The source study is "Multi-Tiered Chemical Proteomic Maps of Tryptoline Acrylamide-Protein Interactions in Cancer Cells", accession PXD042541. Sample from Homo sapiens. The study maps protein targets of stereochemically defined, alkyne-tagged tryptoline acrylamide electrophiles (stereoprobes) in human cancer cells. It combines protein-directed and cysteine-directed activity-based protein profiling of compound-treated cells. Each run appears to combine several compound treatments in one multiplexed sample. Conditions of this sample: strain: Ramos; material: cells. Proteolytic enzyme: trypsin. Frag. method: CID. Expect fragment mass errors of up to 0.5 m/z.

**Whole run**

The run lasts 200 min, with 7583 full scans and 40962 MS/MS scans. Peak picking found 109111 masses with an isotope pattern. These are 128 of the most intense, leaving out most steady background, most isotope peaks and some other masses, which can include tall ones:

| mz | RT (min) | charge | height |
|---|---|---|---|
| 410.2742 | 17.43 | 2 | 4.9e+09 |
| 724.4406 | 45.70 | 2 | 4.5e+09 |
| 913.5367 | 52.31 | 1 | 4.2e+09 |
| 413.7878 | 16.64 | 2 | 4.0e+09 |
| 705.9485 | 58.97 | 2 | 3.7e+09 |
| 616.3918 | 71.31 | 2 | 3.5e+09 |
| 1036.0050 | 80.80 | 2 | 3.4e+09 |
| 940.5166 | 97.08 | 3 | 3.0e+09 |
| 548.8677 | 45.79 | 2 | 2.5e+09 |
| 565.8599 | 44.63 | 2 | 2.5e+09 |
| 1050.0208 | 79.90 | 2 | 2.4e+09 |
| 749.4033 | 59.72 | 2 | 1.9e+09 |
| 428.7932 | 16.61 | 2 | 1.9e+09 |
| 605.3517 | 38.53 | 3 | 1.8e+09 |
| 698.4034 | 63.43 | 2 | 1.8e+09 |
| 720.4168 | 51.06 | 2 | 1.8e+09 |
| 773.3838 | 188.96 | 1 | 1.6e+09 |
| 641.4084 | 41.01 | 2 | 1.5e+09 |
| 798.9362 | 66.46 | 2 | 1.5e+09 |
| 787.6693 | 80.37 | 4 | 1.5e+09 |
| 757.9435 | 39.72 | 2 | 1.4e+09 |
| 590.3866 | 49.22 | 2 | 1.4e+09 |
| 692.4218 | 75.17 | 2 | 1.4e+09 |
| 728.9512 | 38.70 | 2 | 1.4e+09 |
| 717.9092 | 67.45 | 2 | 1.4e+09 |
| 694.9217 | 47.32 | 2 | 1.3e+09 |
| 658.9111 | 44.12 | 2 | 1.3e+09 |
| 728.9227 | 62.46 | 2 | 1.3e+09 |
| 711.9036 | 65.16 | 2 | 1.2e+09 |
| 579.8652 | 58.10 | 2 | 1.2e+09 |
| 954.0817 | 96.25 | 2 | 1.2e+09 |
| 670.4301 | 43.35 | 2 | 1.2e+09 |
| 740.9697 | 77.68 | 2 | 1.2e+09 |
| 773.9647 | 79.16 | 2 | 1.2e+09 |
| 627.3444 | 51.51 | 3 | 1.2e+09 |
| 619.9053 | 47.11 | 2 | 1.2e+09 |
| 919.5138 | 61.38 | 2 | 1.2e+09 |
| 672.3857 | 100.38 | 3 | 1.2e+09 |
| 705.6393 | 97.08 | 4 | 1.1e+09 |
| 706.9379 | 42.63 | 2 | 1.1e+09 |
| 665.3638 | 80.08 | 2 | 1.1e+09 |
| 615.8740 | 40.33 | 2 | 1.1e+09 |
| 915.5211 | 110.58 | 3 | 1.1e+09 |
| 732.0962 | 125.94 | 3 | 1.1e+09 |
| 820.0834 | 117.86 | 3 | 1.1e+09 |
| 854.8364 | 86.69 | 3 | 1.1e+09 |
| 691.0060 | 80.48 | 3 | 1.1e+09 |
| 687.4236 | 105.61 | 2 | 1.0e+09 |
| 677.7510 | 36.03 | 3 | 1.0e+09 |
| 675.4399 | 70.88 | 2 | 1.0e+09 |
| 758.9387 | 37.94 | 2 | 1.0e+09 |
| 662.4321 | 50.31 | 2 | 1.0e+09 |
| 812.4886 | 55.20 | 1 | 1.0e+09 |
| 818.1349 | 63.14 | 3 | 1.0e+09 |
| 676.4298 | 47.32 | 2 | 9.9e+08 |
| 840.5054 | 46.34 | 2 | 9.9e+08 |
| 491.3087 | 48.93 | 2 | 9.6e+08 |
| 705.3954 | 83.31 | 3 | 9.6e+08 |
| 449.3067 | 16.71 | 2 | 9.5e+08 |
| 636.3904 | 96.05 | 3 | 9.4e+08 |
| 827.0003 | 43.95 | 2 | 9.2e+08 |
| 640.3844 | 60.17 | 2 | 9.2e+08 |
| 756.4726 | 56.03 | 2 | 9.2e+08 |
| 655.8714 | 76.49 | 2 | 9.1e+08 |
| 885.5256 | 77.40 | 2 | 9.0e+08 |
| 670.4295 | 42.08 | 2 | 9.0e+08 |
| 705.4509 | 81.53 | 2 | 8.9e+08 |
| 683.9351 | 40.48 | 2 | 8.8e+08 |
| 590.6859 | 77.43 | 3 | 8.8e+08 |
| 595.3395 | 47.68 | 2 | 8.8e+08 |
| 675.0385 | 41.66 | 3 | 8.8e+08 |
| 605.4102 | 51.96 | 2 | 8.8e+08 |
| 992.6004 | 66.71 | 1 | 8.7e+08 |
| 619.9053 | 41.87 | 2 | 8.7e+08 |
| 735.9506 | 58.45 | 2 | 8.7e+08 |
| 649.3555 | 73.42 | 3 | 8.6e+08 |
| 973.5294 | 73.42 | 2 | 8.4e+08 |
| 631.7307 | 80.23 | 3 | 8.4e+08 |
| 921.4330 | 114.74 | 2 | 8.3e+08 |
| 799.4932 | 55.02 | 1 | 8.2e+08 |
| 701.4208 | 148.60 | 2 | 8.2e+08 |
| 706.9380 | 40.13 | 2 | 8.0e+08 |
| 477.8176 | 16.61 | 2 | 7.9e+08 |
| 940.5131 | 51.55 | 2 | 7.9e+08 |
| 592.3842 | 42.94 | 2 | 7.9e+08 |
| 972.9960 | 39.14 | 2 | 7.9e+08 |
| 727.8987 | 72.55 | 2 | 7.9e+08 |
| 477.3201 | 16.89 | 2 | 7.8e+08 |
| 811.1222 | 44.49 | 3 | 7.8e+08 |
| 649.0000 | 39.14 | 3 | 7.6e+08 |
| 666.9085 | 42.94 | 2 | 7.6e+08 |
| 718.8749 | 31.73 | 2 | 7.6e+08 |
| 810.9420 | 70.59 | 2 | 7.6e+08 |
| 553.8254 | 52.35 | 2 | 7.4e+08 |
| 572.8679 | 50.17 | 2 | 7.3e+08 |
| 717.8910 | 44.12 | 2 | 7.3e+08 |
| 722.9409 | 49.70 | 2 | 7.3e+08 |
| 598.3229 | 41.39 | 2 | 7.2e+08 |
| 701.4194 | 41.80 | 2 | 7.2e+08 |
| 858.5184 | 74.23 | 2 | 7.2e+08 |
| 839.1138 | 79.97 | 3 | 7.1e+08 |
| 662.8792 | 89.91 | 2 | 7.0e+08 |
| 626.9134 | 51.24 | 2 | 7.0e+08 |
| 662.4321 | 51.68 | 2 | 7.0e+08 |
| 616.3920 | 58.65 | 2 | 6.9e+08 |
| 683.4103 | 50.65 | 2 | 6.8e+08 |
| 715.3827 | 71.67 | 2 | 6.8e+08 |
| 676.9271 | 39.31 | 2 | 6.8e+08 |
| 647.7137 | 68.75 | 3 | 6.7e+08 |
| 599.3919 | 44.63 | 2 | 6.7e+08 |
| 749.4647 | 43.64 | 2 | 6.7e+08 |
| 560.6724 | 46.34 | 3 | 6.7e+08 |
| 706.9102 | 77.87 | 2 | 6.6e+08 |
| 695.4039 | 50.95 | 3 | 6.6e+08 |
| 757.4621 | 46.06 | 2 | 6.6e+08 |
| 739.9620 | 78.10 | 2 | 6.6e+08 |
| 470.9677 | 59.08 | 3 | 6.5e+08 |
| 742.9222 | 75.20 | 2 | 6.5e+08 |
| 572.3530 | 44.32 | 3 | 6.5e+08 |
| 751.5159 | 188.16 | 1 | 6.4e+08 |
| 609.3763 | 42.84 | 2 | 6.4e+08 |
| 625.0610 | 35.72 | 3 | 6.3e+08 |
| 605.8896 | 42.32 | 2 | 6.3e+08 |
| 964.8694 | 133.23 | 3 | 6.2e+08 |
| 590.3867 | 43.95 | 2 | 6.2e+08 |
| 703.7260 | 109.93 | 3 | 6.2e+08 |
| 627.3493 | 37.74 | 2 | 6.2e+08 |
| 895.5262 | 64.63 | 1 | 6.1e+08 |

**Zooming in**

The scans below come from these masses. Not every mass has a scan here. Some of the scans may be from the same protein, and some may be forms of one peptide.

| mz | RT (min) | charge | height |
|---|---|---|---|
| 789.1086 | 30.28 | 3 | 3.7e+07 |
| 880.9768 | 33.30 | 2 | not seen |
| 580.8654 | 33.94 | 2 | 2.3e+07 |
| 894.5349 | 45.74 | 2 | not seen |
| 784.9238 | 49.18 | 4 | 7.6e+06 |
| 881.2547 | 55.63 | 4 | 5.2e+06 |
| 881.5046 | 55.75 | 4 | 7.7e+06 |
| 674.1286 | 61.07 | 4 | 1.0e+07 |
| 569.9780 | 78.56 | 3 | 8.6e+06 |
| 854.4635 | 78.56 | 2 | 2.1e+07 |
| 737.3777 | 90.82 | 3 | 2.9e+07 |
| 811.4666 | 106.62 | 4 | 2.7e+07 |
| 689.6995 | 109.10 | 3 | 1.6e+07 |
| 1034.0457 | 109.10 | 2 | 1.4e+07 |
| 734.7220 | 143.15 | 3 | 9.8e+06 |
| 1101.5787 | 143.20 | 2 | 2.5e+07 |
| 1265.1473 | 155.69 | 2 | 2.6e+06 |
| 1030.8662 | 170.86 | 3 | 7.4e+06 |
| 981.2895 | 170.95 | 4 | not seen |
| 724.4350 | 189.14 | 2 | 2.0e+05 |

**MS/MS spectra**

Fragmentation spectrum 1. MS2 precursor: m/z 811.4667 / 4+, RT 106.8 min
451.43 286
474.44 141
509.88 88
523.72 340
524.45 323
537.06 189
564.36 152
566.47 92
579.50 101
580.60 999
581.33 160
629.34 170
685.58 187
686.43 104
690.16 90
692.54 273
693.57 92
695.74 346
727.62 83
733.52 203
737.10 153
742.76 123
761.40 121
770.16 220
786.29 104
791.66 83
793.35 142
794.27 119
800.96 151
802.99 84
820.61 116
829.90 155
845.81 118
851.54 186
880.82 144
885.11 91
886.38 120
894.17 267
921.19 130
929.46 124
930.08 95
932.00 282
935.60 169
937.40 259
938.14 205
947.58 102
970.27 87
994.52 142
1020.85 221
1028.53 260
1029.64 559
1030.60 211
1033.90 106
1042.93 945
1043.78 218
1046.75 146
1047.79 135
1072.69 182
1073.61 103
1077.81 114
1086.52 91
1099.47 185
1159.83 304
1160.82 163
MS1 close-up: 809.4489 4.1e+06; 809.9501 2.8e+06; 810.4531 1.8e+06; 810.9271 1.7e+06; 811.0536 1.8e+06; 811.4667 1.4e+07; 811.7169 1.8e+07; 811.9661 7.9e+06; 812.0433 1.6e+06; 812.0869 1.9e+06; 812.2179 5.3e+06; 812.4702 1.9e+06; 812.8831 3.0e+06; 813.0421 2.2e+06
Best candidate: [TMTpro]-RDEELVLPINSSLSVTLHQDQLK[TMTpro]
Estimated confidence: 99%
From: Diphosphomevalonate decarboxylase (MVD, P53602)
Identified fragments: {"451.43": "y1", "474.44": "b5++", "523.72": "b6++ or y11-H2O+++", "564.36": "y2", "580.60": "b7++", "685.58": "b9++", "692.54": "y3", "693.57": "y3 13C", "695.74": "y16+++", "742.76": "b10++", "786.29": "b11++", "880.82": "y13++", "886.38": "b13++", "935.60": "y5", "947.58": "b5", "1029.64": "b16++", "1042.93": "y16++", "1046.75": "b6", "1072.69": "y6", "1073.61": "y6 13C", "1086.52": "b17++", "1099.47": "y17++", "1159.83": "b7", "1160.82": "b7 13C"}

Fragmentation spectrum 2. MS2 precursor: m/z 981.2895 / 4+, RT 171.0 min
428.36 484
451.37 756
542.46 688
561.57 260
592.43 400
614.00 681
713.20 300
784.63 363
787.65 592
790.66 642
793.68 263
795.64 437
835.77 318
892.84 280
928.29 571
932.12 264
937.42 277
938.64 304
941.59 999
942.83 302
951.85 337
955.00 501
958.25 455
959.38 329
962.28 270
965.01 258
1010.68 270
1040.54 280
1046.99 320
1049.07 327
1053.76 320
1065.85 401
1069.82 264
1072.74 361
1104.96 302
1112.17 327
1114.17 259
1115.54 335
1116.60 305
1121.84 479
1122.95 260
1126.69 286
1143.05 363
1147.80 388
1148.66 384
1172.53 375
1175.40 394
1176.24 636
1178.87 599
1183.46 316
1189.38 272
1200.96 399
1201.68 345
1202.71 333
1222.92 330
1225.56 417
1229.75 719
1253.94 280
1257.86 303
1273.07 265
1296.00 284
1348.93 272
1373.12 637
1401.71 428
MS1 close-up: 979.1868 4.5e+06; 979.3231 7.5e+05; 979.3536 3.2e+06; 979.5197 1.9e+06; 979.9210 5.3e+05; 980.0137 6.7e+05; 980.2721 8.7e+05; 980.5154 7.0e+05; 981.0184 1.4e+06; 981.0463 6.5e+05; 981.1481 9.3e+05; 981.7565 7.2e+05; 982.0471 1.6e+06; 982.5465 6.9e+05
Best candidate: [TMTpro]-YIIVTQVGPGPQILDDPC[Trioxidation]AHLLGPDGLPK[TMTpro]PAA
Estimated confidence: 35%
Alternative assignments: another sequence or form, 65%
From: Diphosphomevalonate decarboxylase (MVD, P53602), if the peptide is right
Identified fragments: {"561.57": "b7++", "787.65": "y5", "793.68": "b4", "892.84": "b14++", "955.00": "y16++", "1010.68": "y27+++", "1072.74": "y8", "1121.84": "b7", "1122.95": "b7 13C", "1126.69": "y19++", "1178.87": "b8", "1183.46": "y20++", "1296.00": "y22++", "1348.93": "b22++", "1373.12": "y24++", "1401.71": "y25++"}

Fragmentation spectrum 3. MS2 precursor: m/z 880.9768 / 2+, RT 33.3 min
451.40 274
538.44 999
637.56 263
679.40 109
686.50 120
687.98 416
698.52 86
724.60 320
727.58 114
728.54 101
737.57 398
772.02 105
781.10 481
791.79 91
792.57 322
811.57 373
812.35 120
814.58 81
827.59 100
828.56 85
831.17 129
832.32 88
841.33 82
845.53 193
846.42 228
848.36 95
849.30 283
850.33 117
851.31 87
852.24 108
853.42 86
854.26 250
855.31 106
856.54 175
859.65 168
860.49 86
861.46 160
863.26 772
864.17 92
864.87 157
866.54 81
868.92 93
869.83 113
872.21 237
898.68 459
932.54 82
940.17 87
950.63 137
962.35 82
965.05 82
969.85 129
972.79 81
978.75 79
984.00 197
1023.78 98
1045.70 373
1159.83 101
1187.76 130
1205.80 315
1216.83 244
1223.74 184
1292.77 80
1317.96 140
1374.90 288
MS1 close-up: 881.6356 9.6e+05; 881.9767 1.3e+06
Best candidate: VTSVGTGNFSSSVSK[TMTpro]
Estimated confidence: 99%
From: Ligand-dependent nuclear receptor-interacting factor 1 (LRIF1, Q5T3J3)
Identified fragments: {"451.40": "y1", "538.44": "y2", "637.56": "y3", "687.98": "y11++", "698.52": "b8-H2O", "724.60": "y4", "737.57": "y12++", "781.10": "y13++", "811.57": "y5", "845.53": "b9-H2O", "872.21": "p-H2O++", "898.68": "y6", "932.54": "b10-H2O", "950.63": "b10", "1045.70": "y7", "1159.83": "y8", "1205.80": "b13-H2O", "1216.83": "y9", "1223.74": "b13", "1292.77": "b14-H2O", "1317.96": "y10", "1374.90": "y11"}

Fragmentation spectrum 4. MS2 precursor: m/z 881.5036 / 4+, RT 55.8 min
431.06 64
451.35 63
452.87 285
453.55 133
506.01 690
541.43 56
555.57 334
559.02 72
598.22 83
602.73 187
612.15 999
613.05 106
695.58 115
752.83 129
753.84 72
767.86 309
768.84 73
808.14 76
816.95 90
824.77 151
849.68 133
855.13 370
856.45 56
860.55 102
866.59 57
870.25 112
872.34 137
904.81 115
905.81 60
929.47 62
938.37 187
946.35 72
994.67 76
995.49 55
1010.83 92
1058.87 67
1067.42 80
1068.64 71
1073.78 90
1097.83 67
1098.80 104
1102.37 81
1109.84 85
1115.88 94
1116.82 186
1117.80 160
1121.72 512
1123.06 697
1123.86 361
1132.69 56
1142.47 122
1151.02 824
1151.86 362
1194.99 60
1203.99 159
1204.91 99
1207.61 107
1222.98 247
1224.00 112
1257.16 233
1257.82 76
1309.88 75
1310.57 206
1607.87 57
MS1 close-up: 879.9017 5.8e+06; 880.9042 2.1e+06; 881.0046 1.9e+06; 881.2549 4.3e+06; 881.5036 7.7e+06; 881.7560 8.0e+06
Best candidate: [TMTpro]-K[TMTpro]GTDVLPSQIDQQN[Deamidated]SVSPDTPVRK[TMTpro]
Estimated confidence: 70%
Alternative assignments: [TMTpro]-K[TMTpro]GTDVLPSQIDQQNSVSPDTPVRK[TMTpro] via the M+1 peak, 10%; [TMTpro]-K[TMTpro]GTDVLPSQIDQQ[Deamidated]NSVSPDTPVRK[TMTpro], 5%; another sequence or form, 15%
From: Ligand-dependent nuclear receptor-interacting factor 1 (LRIF1, Q5T3J3)
Identified fragments, taking the likeliest candidate: {"451.35": "y1", "452.87": "y5++", "506.01": "b4++", "555.57": "b5++", "559.02": "y7++", "602.73": "y8++", "612.15": "b6++", "767.86": "y18+++ or b9++", "808.14": "y12-H2O++", "816.95": "y12++", "824.77": "b10++", "872.34": "y13-H2O++", "904.81": "y5", "905.81": "y5 13C", "946.35": "b12++", "1010.83": "b4", "1058.87": "b14-H2O++", "1098.80": "y7-H2O", "1102.37": "b15-H2O++", "1109.84": "b5", "1116.82": "y7", "1117.80": "y7 13C", "1142.47": "y18-H2O++", "1151.02": "y18++", "1194.99": "a6", "1203.99": "y8", "1204.91": "y8 13C", "1207.61": "y19++", "1222.98": "b6", "1224.00": "b6 13C", "1257.16": "y20++", "1310.57": "b19++"}

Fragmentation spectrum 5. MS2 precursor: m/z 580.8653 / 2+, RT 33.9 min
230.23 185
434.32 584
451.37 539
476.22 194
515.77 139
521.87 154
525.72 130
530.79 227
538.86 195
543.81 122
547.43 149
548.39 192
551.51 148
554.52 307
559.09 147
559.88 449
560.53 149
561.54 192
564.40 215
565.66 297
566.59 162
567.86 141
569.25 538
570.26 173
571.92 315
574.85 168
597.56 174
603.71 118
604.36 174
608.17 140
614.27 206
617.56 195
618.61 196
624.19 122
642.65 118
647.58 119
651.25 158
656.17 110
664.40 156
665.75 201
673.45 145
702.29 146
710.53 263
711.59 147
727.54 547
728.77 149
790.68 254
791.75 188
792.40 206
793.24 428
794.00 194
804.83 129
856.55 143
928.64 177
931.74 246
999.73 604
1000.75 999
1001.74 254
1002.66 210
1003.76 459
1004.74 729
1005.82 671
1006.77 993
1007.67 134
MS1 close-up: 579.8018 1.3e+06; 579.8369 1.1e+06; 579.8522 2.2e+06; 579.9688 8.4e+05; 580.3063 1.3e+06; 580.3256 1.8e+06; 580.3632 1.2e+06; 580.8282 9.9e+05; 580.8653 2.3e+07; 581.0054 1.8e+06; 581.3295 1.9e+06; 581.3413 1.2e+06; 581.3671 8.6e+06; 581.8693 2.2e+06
Best candidate: unidentified

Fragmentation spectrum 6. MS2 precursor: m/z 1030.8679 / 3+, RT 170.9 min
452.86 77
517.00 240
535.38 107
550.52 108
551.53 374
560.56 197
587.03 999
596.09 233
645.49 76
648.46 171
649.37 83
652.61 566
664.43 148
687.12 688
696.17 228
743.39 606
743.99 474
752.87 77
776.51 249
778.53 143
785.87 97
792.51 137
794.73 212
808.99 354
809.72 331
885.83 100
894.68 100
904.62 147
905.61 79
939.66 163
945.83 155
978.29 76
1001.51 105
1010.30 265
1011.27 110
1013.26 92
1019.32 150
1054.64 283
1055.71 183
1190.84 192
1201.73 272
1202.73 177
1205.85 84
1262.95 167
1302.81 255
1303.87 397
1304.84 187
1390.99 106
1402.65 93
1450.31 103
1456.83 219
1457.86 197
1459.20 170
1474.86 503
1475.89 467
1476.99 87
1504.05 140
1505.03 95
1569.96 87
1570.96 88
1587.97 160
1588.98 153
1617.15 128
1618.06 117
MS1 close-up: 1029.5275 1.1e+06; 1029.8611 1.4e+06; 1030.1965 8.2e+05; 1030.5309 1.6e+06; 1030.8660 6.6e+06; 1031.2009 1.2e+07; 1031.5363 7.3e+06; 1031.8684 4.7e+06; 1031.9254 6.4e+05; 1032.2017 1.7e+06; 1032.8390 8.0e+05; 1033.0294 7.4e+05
Best candidate: [TMTpro]-TEIQQQSALSLLN[Deamidated]GTFDFQNDFLR
Estimated confidence: 95%
From: Signal recognition particle receptor subunit alpha (SRPRA, P08240)
Identified fragments: {"452.86": "b5++", "535.38": "b2", "550.52": "y4", "560.56": "b7++", "648.46": "b3", "649.37": "b3 13C", "664.43": "y5", "696.17": "b10++", "752.87": "b11++", "776.51": "b4", "792.51": "y6", "794.73": "y13++", "808.99": "b12++", "894.68": "y15++", "904.62": "b5", "905.61": "b5 13C", "939.66": "y7", "945.83": "b15++", "1010.30": "b16-H2O++", "1019.32": "b16++", "1054.64": "y8", "1055.71": "y8 13C", "1190.84": "b8", "1201.73": "y9", "1202.73": "y9 13C", "1302.81": "y10", "1303.87": "b9", "1304.84": "b9 13C", "1390.99": "b10", "1402.65": "b22++", "1456.83": "y12-H2O", "1457.86": "y12-H2O 13C", "1459.20": "b23++", "1474.86": "y12", "1475.89": "y12 13C", "1504.05": "b11", "1505.03": "b11 13C", "1587.97": "y13", "1588.98": "y13 13C", "1617.15": "b12", "1618.06": "b12 13C"}

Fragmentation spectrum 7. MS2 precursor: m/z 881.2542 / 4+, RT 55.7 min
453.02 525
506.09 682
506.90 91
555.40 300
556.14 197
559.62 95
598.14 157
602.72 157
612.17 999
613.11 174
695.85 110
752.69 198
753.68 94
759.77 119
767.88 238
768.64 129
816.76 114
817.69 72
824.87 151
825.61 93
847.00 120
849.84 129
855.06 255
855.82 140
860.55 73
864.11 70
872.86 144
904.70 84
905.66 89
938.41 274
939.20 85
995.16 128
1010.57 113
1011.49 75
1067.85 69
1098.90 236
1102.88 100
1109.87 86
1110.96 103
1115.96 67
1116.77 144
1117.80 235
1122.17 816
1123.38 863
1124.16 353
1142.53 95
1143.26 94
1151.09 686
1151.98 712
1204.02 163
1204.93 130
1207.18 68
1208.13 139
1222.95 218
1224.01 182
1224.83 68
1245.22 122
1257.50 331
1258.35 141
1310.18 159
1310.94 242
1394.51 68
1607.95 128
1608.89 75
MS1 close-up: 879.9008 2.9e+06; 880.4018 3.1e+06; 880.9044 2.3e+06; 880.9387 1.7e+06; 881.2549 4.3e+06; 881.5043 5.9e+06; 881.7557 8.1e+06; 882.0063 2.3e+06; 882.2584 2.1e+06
Best candidate: [TMTpro]-K[TMTpro]GTDVLPSQIDQQNSVSPDTPVRK[TMTpro]
Estimated confidence: 99%
From: Ligand-dependent nuclear receptor-interacting factor 1 (LRIF1, Q5T3J3)
Identified fragments: {"453.02": "y5++", "506.09": "b4++", "555.40": "b5++", "612.17": "b6++", "752.69": "y11++", "767.88": "b9++ or y18+++", "816.76": "y12++", "824.87": "b10++", "904.70": "y5", "938.41": "y14++", "1010.57": "b4", "1011.49": "b4 13C", "1109.87": "b5", "1110.96": "b15++", "1116.77": "y7", "1151.09": "y18++", "1207.18": "y19++", "1222.95": "b6", "1224.01": "b6 13C", "1310.18": "b19++"}

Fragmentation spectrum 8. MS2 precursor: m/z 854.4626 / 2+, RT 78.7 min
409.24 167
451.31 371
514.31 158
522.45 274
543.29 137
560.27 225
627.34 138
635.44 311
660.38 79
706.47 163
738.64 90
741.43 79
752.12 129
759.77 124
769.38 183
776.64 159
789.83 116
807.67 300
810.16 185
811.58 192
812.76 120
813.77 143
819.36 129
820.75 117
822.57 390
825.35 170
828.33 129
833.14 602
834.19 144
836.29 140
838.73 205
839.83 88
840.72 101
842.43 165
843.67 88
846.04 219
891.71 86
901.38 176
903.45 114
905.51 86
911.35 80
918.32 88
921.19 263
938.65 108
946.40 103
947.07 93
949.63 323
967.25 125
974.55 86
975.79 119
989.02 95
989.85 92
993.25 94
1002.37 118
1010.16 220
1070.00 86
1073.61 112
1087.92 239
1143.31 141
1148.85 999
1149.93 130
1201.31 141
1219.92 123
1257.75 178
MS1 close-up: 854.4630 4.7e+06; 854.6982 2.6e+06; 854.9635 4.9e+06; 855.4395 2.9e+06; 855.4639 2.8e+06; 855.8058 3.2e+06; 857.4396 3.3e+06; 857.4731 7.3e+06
Best candidate: MQDNAPLMTALAK[TMTpro]
Estimated confidence: 99%
From: Signal recognition particle receptor subunit alpha (SRPRA, P08240)
Identified fragments: {"451.31": "y1", "522.45": "y2", "543.29": "b5-NH3", "560.27": "b5", "635.44": "y3", "706.47": "y4", "807.67": "y5", "901.38": "b8", "938.65": "y6", "1002.37": "b9", "1073.61": "b10", "1148.85": "y8", "1149.93": "y8 13C", "1219.92": "y9", "1257.75": "b12"}

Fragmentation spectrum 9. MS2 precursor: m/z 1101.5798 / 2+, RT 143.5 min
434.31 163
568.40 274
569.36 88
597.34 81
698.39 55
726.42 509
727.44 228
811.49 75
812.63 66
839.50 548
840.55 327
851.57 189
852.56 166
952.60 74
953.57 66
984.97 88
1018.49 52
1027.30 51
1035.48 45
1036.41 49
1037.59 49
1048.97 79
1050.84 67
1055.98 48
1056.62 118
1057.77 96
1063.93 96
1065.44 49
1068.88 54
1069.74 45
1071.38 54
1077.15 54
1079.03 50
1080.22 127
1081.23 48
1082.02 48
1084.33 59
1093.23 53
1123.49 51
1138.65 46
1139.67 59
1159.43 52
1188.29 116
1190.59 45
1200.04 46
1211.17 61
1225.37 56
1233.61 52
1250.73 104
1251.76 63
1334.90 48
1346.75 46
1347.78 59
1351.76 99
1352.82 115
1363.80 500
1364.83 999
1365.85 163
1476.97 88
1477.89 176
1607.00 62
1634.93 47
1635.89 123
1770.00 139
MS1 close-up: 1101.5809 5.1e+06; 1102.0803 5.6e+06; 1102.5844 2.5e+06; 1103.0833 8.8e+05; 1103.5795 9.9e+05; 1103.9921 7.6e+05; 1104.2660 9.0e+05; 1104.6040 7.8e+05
Best candidate: [TMTpro]-EYEIPSNLTPADVFFR
Estimated confidence: 99%
From: Nuclear pore complex protein Nup133 (NUP133, Q8WUM0)
Identified fragments: {"434.31": "b1", "568.40": "y4", "597.34": "b2", "698.39": "a3", "726.42": "b3", "727.44": "b3 13C", "811.49": "a4", "839.50": "b4", "840.55": "b4 13C", "851.57": "y7", "952.60": "y8", "1233.61": "b8-NH3", "1250.73": "b8", "1251.76": "b8 13C", "1346.75": "y12-NH3", "1351.76": "b9", "1363.80": "y12", "1476.97": "y13", "1634.93": "b12"}

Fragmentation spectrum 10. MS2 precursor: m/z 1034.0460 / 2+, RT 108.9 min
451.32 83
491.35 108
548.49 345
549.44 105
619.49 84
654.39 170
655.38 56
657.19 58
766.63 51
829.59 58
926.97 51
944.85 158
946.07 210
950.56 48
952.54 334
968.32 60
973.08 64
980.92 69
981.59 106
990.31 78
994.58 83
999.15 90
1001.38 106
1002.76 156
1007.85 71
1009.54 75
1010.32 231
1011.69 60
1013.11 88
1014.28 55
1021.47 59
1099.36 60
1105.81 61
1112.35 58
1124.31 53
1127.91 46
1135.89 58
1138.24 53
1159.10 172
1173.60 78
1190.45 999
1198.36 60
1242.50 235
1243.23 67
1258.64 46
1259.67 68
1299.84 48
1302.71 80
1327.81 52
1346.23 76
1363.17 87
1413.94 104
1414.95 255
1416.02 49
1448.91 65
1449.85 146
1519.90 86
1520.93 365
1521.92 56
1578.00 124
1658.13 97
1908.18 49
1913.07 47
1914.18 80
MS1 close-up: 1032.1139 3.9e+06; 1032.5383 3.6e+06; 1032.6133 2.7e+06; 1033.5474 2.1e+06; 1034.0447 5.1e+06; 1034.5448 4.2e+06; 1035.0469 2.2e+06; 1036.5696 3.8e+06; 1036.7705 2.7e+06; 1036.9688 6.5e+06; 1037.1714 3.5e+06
Best candidate: [TMTpro]-WYPEEYEFAPK[TMTpro]
Estimated confidence: 90%
From: Oligoribonuclease, mitochondrial (REXO2, Q9Y3B8)
Identified fragments: {"451.32": "y1", "491.35": "b1", "548.49": "y2", "549.44": "y2 13C", "619.49": "y3", "654.39": "b2", "655.38": "b2 13C", "766.63": "y4", "981.59": "a5", "1009.54": "b5", "1299.84": "y8-NH3", "1413.94": "y9", "1448.91": "b8", "1519.90": "b9"}

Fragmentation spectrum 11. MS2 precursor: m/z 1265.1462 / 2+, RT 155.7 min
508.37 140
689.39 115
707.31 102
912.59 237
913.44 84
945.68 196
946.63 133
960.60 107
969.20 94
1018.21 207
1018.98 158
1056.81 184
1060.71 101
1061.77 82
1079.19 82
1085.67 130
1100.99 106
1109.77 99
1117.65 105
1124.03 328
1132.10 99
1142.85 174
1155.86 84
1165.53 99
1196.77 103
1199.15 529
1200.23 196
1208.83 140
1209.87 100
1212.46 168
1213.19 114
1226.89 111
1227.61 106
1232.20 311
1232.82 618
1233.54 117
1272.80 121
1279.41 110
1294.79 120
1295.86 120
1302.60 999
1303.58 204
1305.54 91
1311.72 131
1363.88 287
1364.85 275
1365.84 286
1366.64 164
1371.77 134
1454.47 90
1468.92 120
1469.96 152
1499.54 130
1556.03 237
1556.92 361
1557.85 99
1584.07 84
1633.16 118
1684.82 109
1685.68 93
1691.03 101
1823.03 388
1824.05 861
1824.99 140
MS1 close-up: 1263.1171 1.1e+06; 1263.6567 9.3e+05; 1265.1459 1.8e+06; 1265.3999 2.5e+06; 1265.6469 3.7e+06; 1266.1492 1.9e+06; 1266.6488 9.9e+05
Best candidate: TSLYEIPAVSSSSFFEEFGK[TMTpro]
Estimated confidence: 80%
Alternative assignments: another sequence or form, 20%
From: Inhibitor of Bruton tyrosine kinase (IBTK, Q9P2D0), if the peptide is right
Identified fragments: {"508.37": "y2", "689.39": "b6-H2O", "707.31": "b6", "1060.71": "y6", "1294.79": "y8", "1295.86": "y8 13C", "1363.88": "y9-H2O", "1364.85": "y9-H2O 13C", "1468.92": "y10", "1469.96": "b14", "1556.03": "y11", "1823.03": "y14"}

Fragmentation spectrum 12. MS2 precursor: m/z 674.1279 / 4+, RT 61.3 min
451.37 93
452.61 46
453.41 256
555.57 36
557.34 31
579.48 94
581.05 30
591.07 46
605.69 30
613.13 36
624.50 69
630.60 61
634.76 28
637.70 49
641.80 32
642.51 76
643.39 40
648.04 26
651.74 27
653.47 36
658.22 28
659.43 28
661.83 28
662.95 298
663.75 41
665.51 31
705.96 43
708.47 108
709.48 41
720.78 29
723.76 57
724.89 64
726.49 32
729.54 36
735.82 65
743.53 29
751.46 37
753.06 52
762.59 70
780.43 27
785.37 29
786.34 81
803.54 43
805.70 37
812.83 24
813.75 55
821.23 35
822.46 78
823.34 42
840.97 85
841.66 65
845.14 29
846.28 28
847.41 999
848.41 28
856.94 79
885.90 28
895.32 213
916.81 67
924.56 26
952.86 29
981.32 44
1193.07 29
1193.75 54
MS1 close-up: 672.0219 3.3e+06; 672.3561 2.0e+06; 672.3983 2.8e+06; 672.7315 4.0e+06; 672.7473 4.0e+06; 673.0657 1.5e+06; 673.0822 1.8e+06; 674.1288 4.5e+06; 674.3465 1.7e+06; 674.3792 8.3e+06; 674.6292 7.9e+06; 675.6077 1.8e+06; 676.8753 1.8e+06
Best candidate: [TMTpro]-RLSEDYGVLK[TMTpro]TDEGIAYR
Estimated confidence: 99%
From: Peroxiredoxin-2 (PRDX2, P32119)
Identified fragments: {"453.41": "b5++", "579.48": "y5", "662.95": "b12+++", "708.47": "y6", "709.48": "y6 13C", "786.34": "b16+++", "895.32": "y13++", "924.56": "y8"}

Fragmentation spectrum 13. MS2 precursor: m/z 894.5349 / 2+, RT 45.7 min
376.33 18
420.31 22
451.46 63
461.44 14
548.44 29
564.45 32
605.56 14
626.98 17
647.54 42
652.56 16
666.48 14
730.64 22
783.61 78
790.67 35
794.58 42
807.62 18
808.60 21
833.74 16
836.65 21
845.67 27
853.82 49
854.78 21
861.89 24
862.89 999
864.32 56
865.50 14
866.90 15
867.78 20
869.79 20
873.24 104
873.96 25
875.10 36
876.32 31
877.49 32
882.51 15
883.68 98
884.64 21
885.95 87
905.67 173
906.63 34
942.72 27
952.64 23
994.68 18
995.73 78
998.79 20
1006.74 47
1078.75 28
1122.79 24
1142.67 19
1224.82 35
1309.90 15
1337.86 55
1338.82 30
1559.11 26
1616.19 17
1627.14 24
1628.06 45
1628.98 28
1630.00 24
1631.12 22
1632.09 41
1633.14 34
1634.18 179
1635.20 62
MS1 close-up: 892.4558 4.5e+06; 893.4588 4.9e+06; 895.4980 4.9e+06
Best candidate: [TMTpro]-RLSEDYGVLK[TMTpro]
Estimated confidence: 90%
From: Peroxiredoxin-2 (PRDX2, P32119)
Identified fragments: {"451.46": "y1", "461.44": "b1", "790.67": "b4", "883.68": "y5", "884.64": "y5 13C", "885.95": "p-H2O++", "905.67": "b5", "906.63": "b5 13C", "998.79": "y6", "1224.82": "b8", "1337.86": "b9", "1338.82": "b9 13C"}

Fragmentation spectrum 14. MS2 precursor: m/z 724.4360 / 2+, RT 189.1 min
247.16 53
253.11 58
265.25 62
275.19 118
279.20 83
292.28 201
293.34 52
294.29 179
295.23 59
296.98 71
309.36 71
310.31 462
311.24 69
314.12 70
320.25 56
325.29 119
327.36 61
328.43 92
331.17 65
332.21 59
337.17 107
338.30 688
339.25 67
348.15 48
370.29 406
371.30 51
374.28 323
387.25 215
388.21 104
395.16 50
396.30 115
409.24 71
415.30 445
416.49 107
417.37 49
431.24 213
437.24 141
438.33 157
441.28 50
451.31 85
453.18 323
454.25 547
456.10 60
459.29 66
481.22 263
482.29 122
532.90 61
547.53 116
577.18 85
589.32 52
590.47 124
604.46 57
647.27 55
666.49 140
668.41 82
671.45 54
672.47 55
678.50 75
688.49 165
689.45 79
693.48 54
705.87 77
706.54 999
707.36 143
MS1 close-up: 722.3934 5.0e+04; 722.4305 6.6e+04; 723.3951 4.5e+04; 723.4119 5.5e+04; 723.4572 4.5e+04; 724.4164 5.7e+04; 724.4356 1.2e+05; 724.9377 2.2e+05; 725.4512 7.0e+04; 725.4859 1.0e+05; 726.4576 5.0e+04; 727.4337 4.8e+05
Best candidate: no confident match

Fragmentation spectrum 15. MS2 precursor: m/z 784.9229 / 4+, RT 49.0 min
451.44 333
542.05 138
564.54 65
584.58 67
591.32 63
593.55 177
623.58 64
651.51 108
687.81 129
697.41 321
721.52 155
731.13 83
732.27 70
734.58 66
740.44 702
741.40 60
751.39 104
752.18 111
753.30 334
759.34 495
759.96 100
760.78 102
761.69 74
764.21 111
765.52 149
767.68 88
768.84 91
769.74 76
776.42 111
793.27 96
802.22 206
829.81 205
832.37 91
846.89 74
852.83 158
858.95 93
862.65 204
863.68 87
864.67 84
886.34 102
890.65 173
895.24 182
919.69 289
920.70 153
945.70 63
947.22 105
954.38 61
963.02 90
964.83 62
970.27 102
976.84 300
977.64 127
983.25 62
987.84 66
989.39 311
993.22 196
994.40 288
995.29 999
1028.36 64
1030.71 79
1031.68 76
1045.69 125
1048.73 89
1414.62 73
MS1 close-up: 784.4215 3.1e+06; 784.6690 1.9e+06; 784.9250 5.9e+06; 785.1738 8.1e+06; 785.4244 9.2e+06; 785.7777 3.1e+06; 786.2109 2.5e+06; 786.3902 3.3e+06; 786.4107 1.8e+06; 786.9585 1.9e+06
Best candidate: [TMTpro]-SK[TMTpro]EEYQQTWYHEGPNSLK[TMTpro]
Estimated confidence: 99%
From: U4/U6 small nuclear ribonucleoprotein Prp4 (PRPF4, O43172)
Identified fragments: {"451.44": "y1", "542.05": "b4++", "564.54": "y2", "593.55": "y8++", "623.58": "b5++", "651.51": "y3", "687.81": "b6++", "697.41": "b11+++", "740.44": "b12+++", "759.34": "b13+++", "765.52": "y4", "802.22": "b8++", "829.81": "b15+++", "862.65": "y5", "863.68": "y5 13C", "895.24": "b9++", "919.69": "y6", "920.70": "y6 13C", "976.84": "b10++", "1028.36": "y14++", "1030.71": "y7-H2O", "1048.73": "y7"}

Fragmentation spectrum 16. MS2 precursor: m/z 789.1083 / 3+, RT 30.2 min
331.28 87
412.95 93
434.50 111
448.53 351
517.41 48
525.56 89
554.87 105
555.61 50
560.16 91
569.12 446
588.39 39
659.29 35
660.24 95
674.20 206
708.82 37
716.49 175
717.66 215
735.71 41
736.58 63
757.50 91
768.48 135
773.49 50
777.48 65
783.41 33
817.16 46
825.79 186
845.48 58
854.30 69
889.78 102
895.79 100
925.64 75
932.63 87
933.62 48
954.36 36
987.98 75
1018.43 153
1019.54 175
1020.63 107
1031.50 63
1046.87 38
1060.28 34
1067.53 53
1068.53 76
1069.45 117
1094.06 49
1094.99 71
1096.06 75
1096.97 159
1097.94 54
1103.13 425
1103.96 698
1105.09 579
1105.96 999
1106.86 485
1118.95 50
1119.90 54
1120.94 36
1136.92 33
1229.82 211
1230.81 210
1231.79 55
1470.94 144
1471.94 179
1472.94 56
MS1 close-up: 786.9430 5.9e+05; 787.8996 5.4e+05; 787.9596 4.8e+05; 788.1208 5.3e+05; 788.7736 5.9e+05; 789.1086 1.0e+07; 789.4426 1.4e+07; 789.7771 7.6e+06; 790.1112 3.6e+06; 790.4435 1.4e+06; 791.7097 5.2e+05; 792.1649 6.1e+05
Best candidate: [TMTpro]-SK[TMTpro]APGSPLSSEGAAGEGVR
Estimated confidence: 99%
From: CapZ-interacting protein (RCSD1, Q6JBY9)
Identified fragments: {"331.28": "y3", "412.95": "b2++", "448.53": "b3++", "517.41": "y5", "525.56": "b5++", "560.16": "b6-H2O++", "569.12": "b6++", "588.39": "y6", "674.20": "b8++", "716.49": "y8", "717.66": "b9++", "783.41": "p-H2O+++", "825.79": "b11++", "854.30": "b12++", "889.78": "b13++", "895.79": "b3", "932.63": "y10", "933.62": "y10 13C", "987.98": "y18++", "1018.43": "b16++", "1019.54": "y11", "1020.63": "y11 13C", "1046.87": "b17++", "1119.90": "b6-NH3", "1120.94": "b6-NH3 13C", "1136.92": "b6", "1229.82": "y13", "1470.94": "y16"}

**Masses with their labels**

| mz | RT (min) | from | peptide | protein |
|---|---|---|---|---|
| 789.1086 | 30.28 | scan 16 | [TMTpro]-SK[TMTpro]APGSPLSSEGAAGEGVR | RCSD1 |
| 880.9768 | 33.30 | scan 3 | VTSVGTGNFSSSVSK[TMTpro] | LRIF1 |
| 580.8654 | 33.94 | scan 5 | unlabelled | - |
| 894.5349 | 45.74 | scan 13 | [TMTpro]-RLSEDYGVLK[TMTpro] | PRDX2 |
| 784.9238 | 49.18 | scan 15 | [TMTpro]-SK[TMTpro]EEYQQTWYHEGPNSLK[TMTpro] | PRPF4 |
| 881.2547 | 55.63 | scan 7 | [TMTpro]-K[TMTpro]GTDVLPSQIDQQNSVSPDTPVRK[TMTpro] | LRIF1 |
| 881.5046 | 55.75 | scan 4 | [TMTpro]-K[TMTpro]GTDVLPSQIDQQN[Deamidated]SVSPDTPVRK[TMTpro] (uncertain) | LRIF1 |
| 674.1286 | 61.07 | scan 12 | [TMTpro]-RLSEDYGVLK[TMTpro]TDEGIAYR | PRDX2 |
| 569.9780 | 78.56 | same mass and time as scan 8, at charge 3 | MQDNAPLMTALAK[TMTpro] | SRPRA |
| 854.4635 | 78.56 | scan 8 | MQDNAPLMTALAK[TMTpro] | SRPRA |
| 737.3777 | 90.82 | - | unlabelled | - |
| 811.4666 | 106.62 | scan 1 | [TMTpro]-RDEELVLPINSSLSVTLHQDQLK[TMTpro] | MVD |
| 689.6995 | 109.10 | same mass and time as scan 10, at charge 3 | [TMTpro]-WYPEEYEFAPK[TMTpro] | REXO2 |
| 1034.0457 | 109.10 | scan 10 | [TMTpro]-WYPEEYEFAPK[TMTpro] | REXO2 |
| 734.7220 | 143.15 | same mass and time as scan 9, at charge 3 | [TMTpro]-EYEIPSNLTPADVFFR | NUP133 |
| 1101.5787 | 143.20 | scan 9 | [TMTpro]-EYEIPSNLTPADVFFR | NUP133 |
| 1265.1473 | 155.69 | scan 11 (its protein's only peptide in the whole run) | TSLYEIPAVSSSSFFEEFGK[TMTpro] (uncertain) | IBTK, if the peptide is right (rests on one peptide) |
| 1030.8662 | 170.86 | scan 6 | [TMTpro]-TEIQQQSALSLLN[Deamidated]GTFDFQNDFLR | SRPRA |
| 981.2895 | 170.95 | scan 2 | [TMTpro]-YIIVTQVGPGPQILDDPC[Trioxidation]AHLLGPDGLPK[TMTpro]PAA (only a guess) | MVD, if the peptide is right |
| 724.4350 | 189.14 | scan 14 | unlabelled | - |

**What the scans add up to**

- Scans 3, 4 and 7: 2 peptides of Ligand-dependent nuclear receptor-interacting factor 1 (LRIF1, Q5T3J3). These scans cover residues 120-134 and 370-393 of its 769 residues.
- Scans 6 and 8: 2 peptides of Signal recognition particle receptor subunit alpha (SRPRA, P08240). These scans cover residues 96-119 and 525-537 of its 638 residues.
- Scans 12 and 13: 2 peptides of Peroxiredoxin-2 (PRDX2, P32119). These scans cover residues 110-127 of its 198 residues.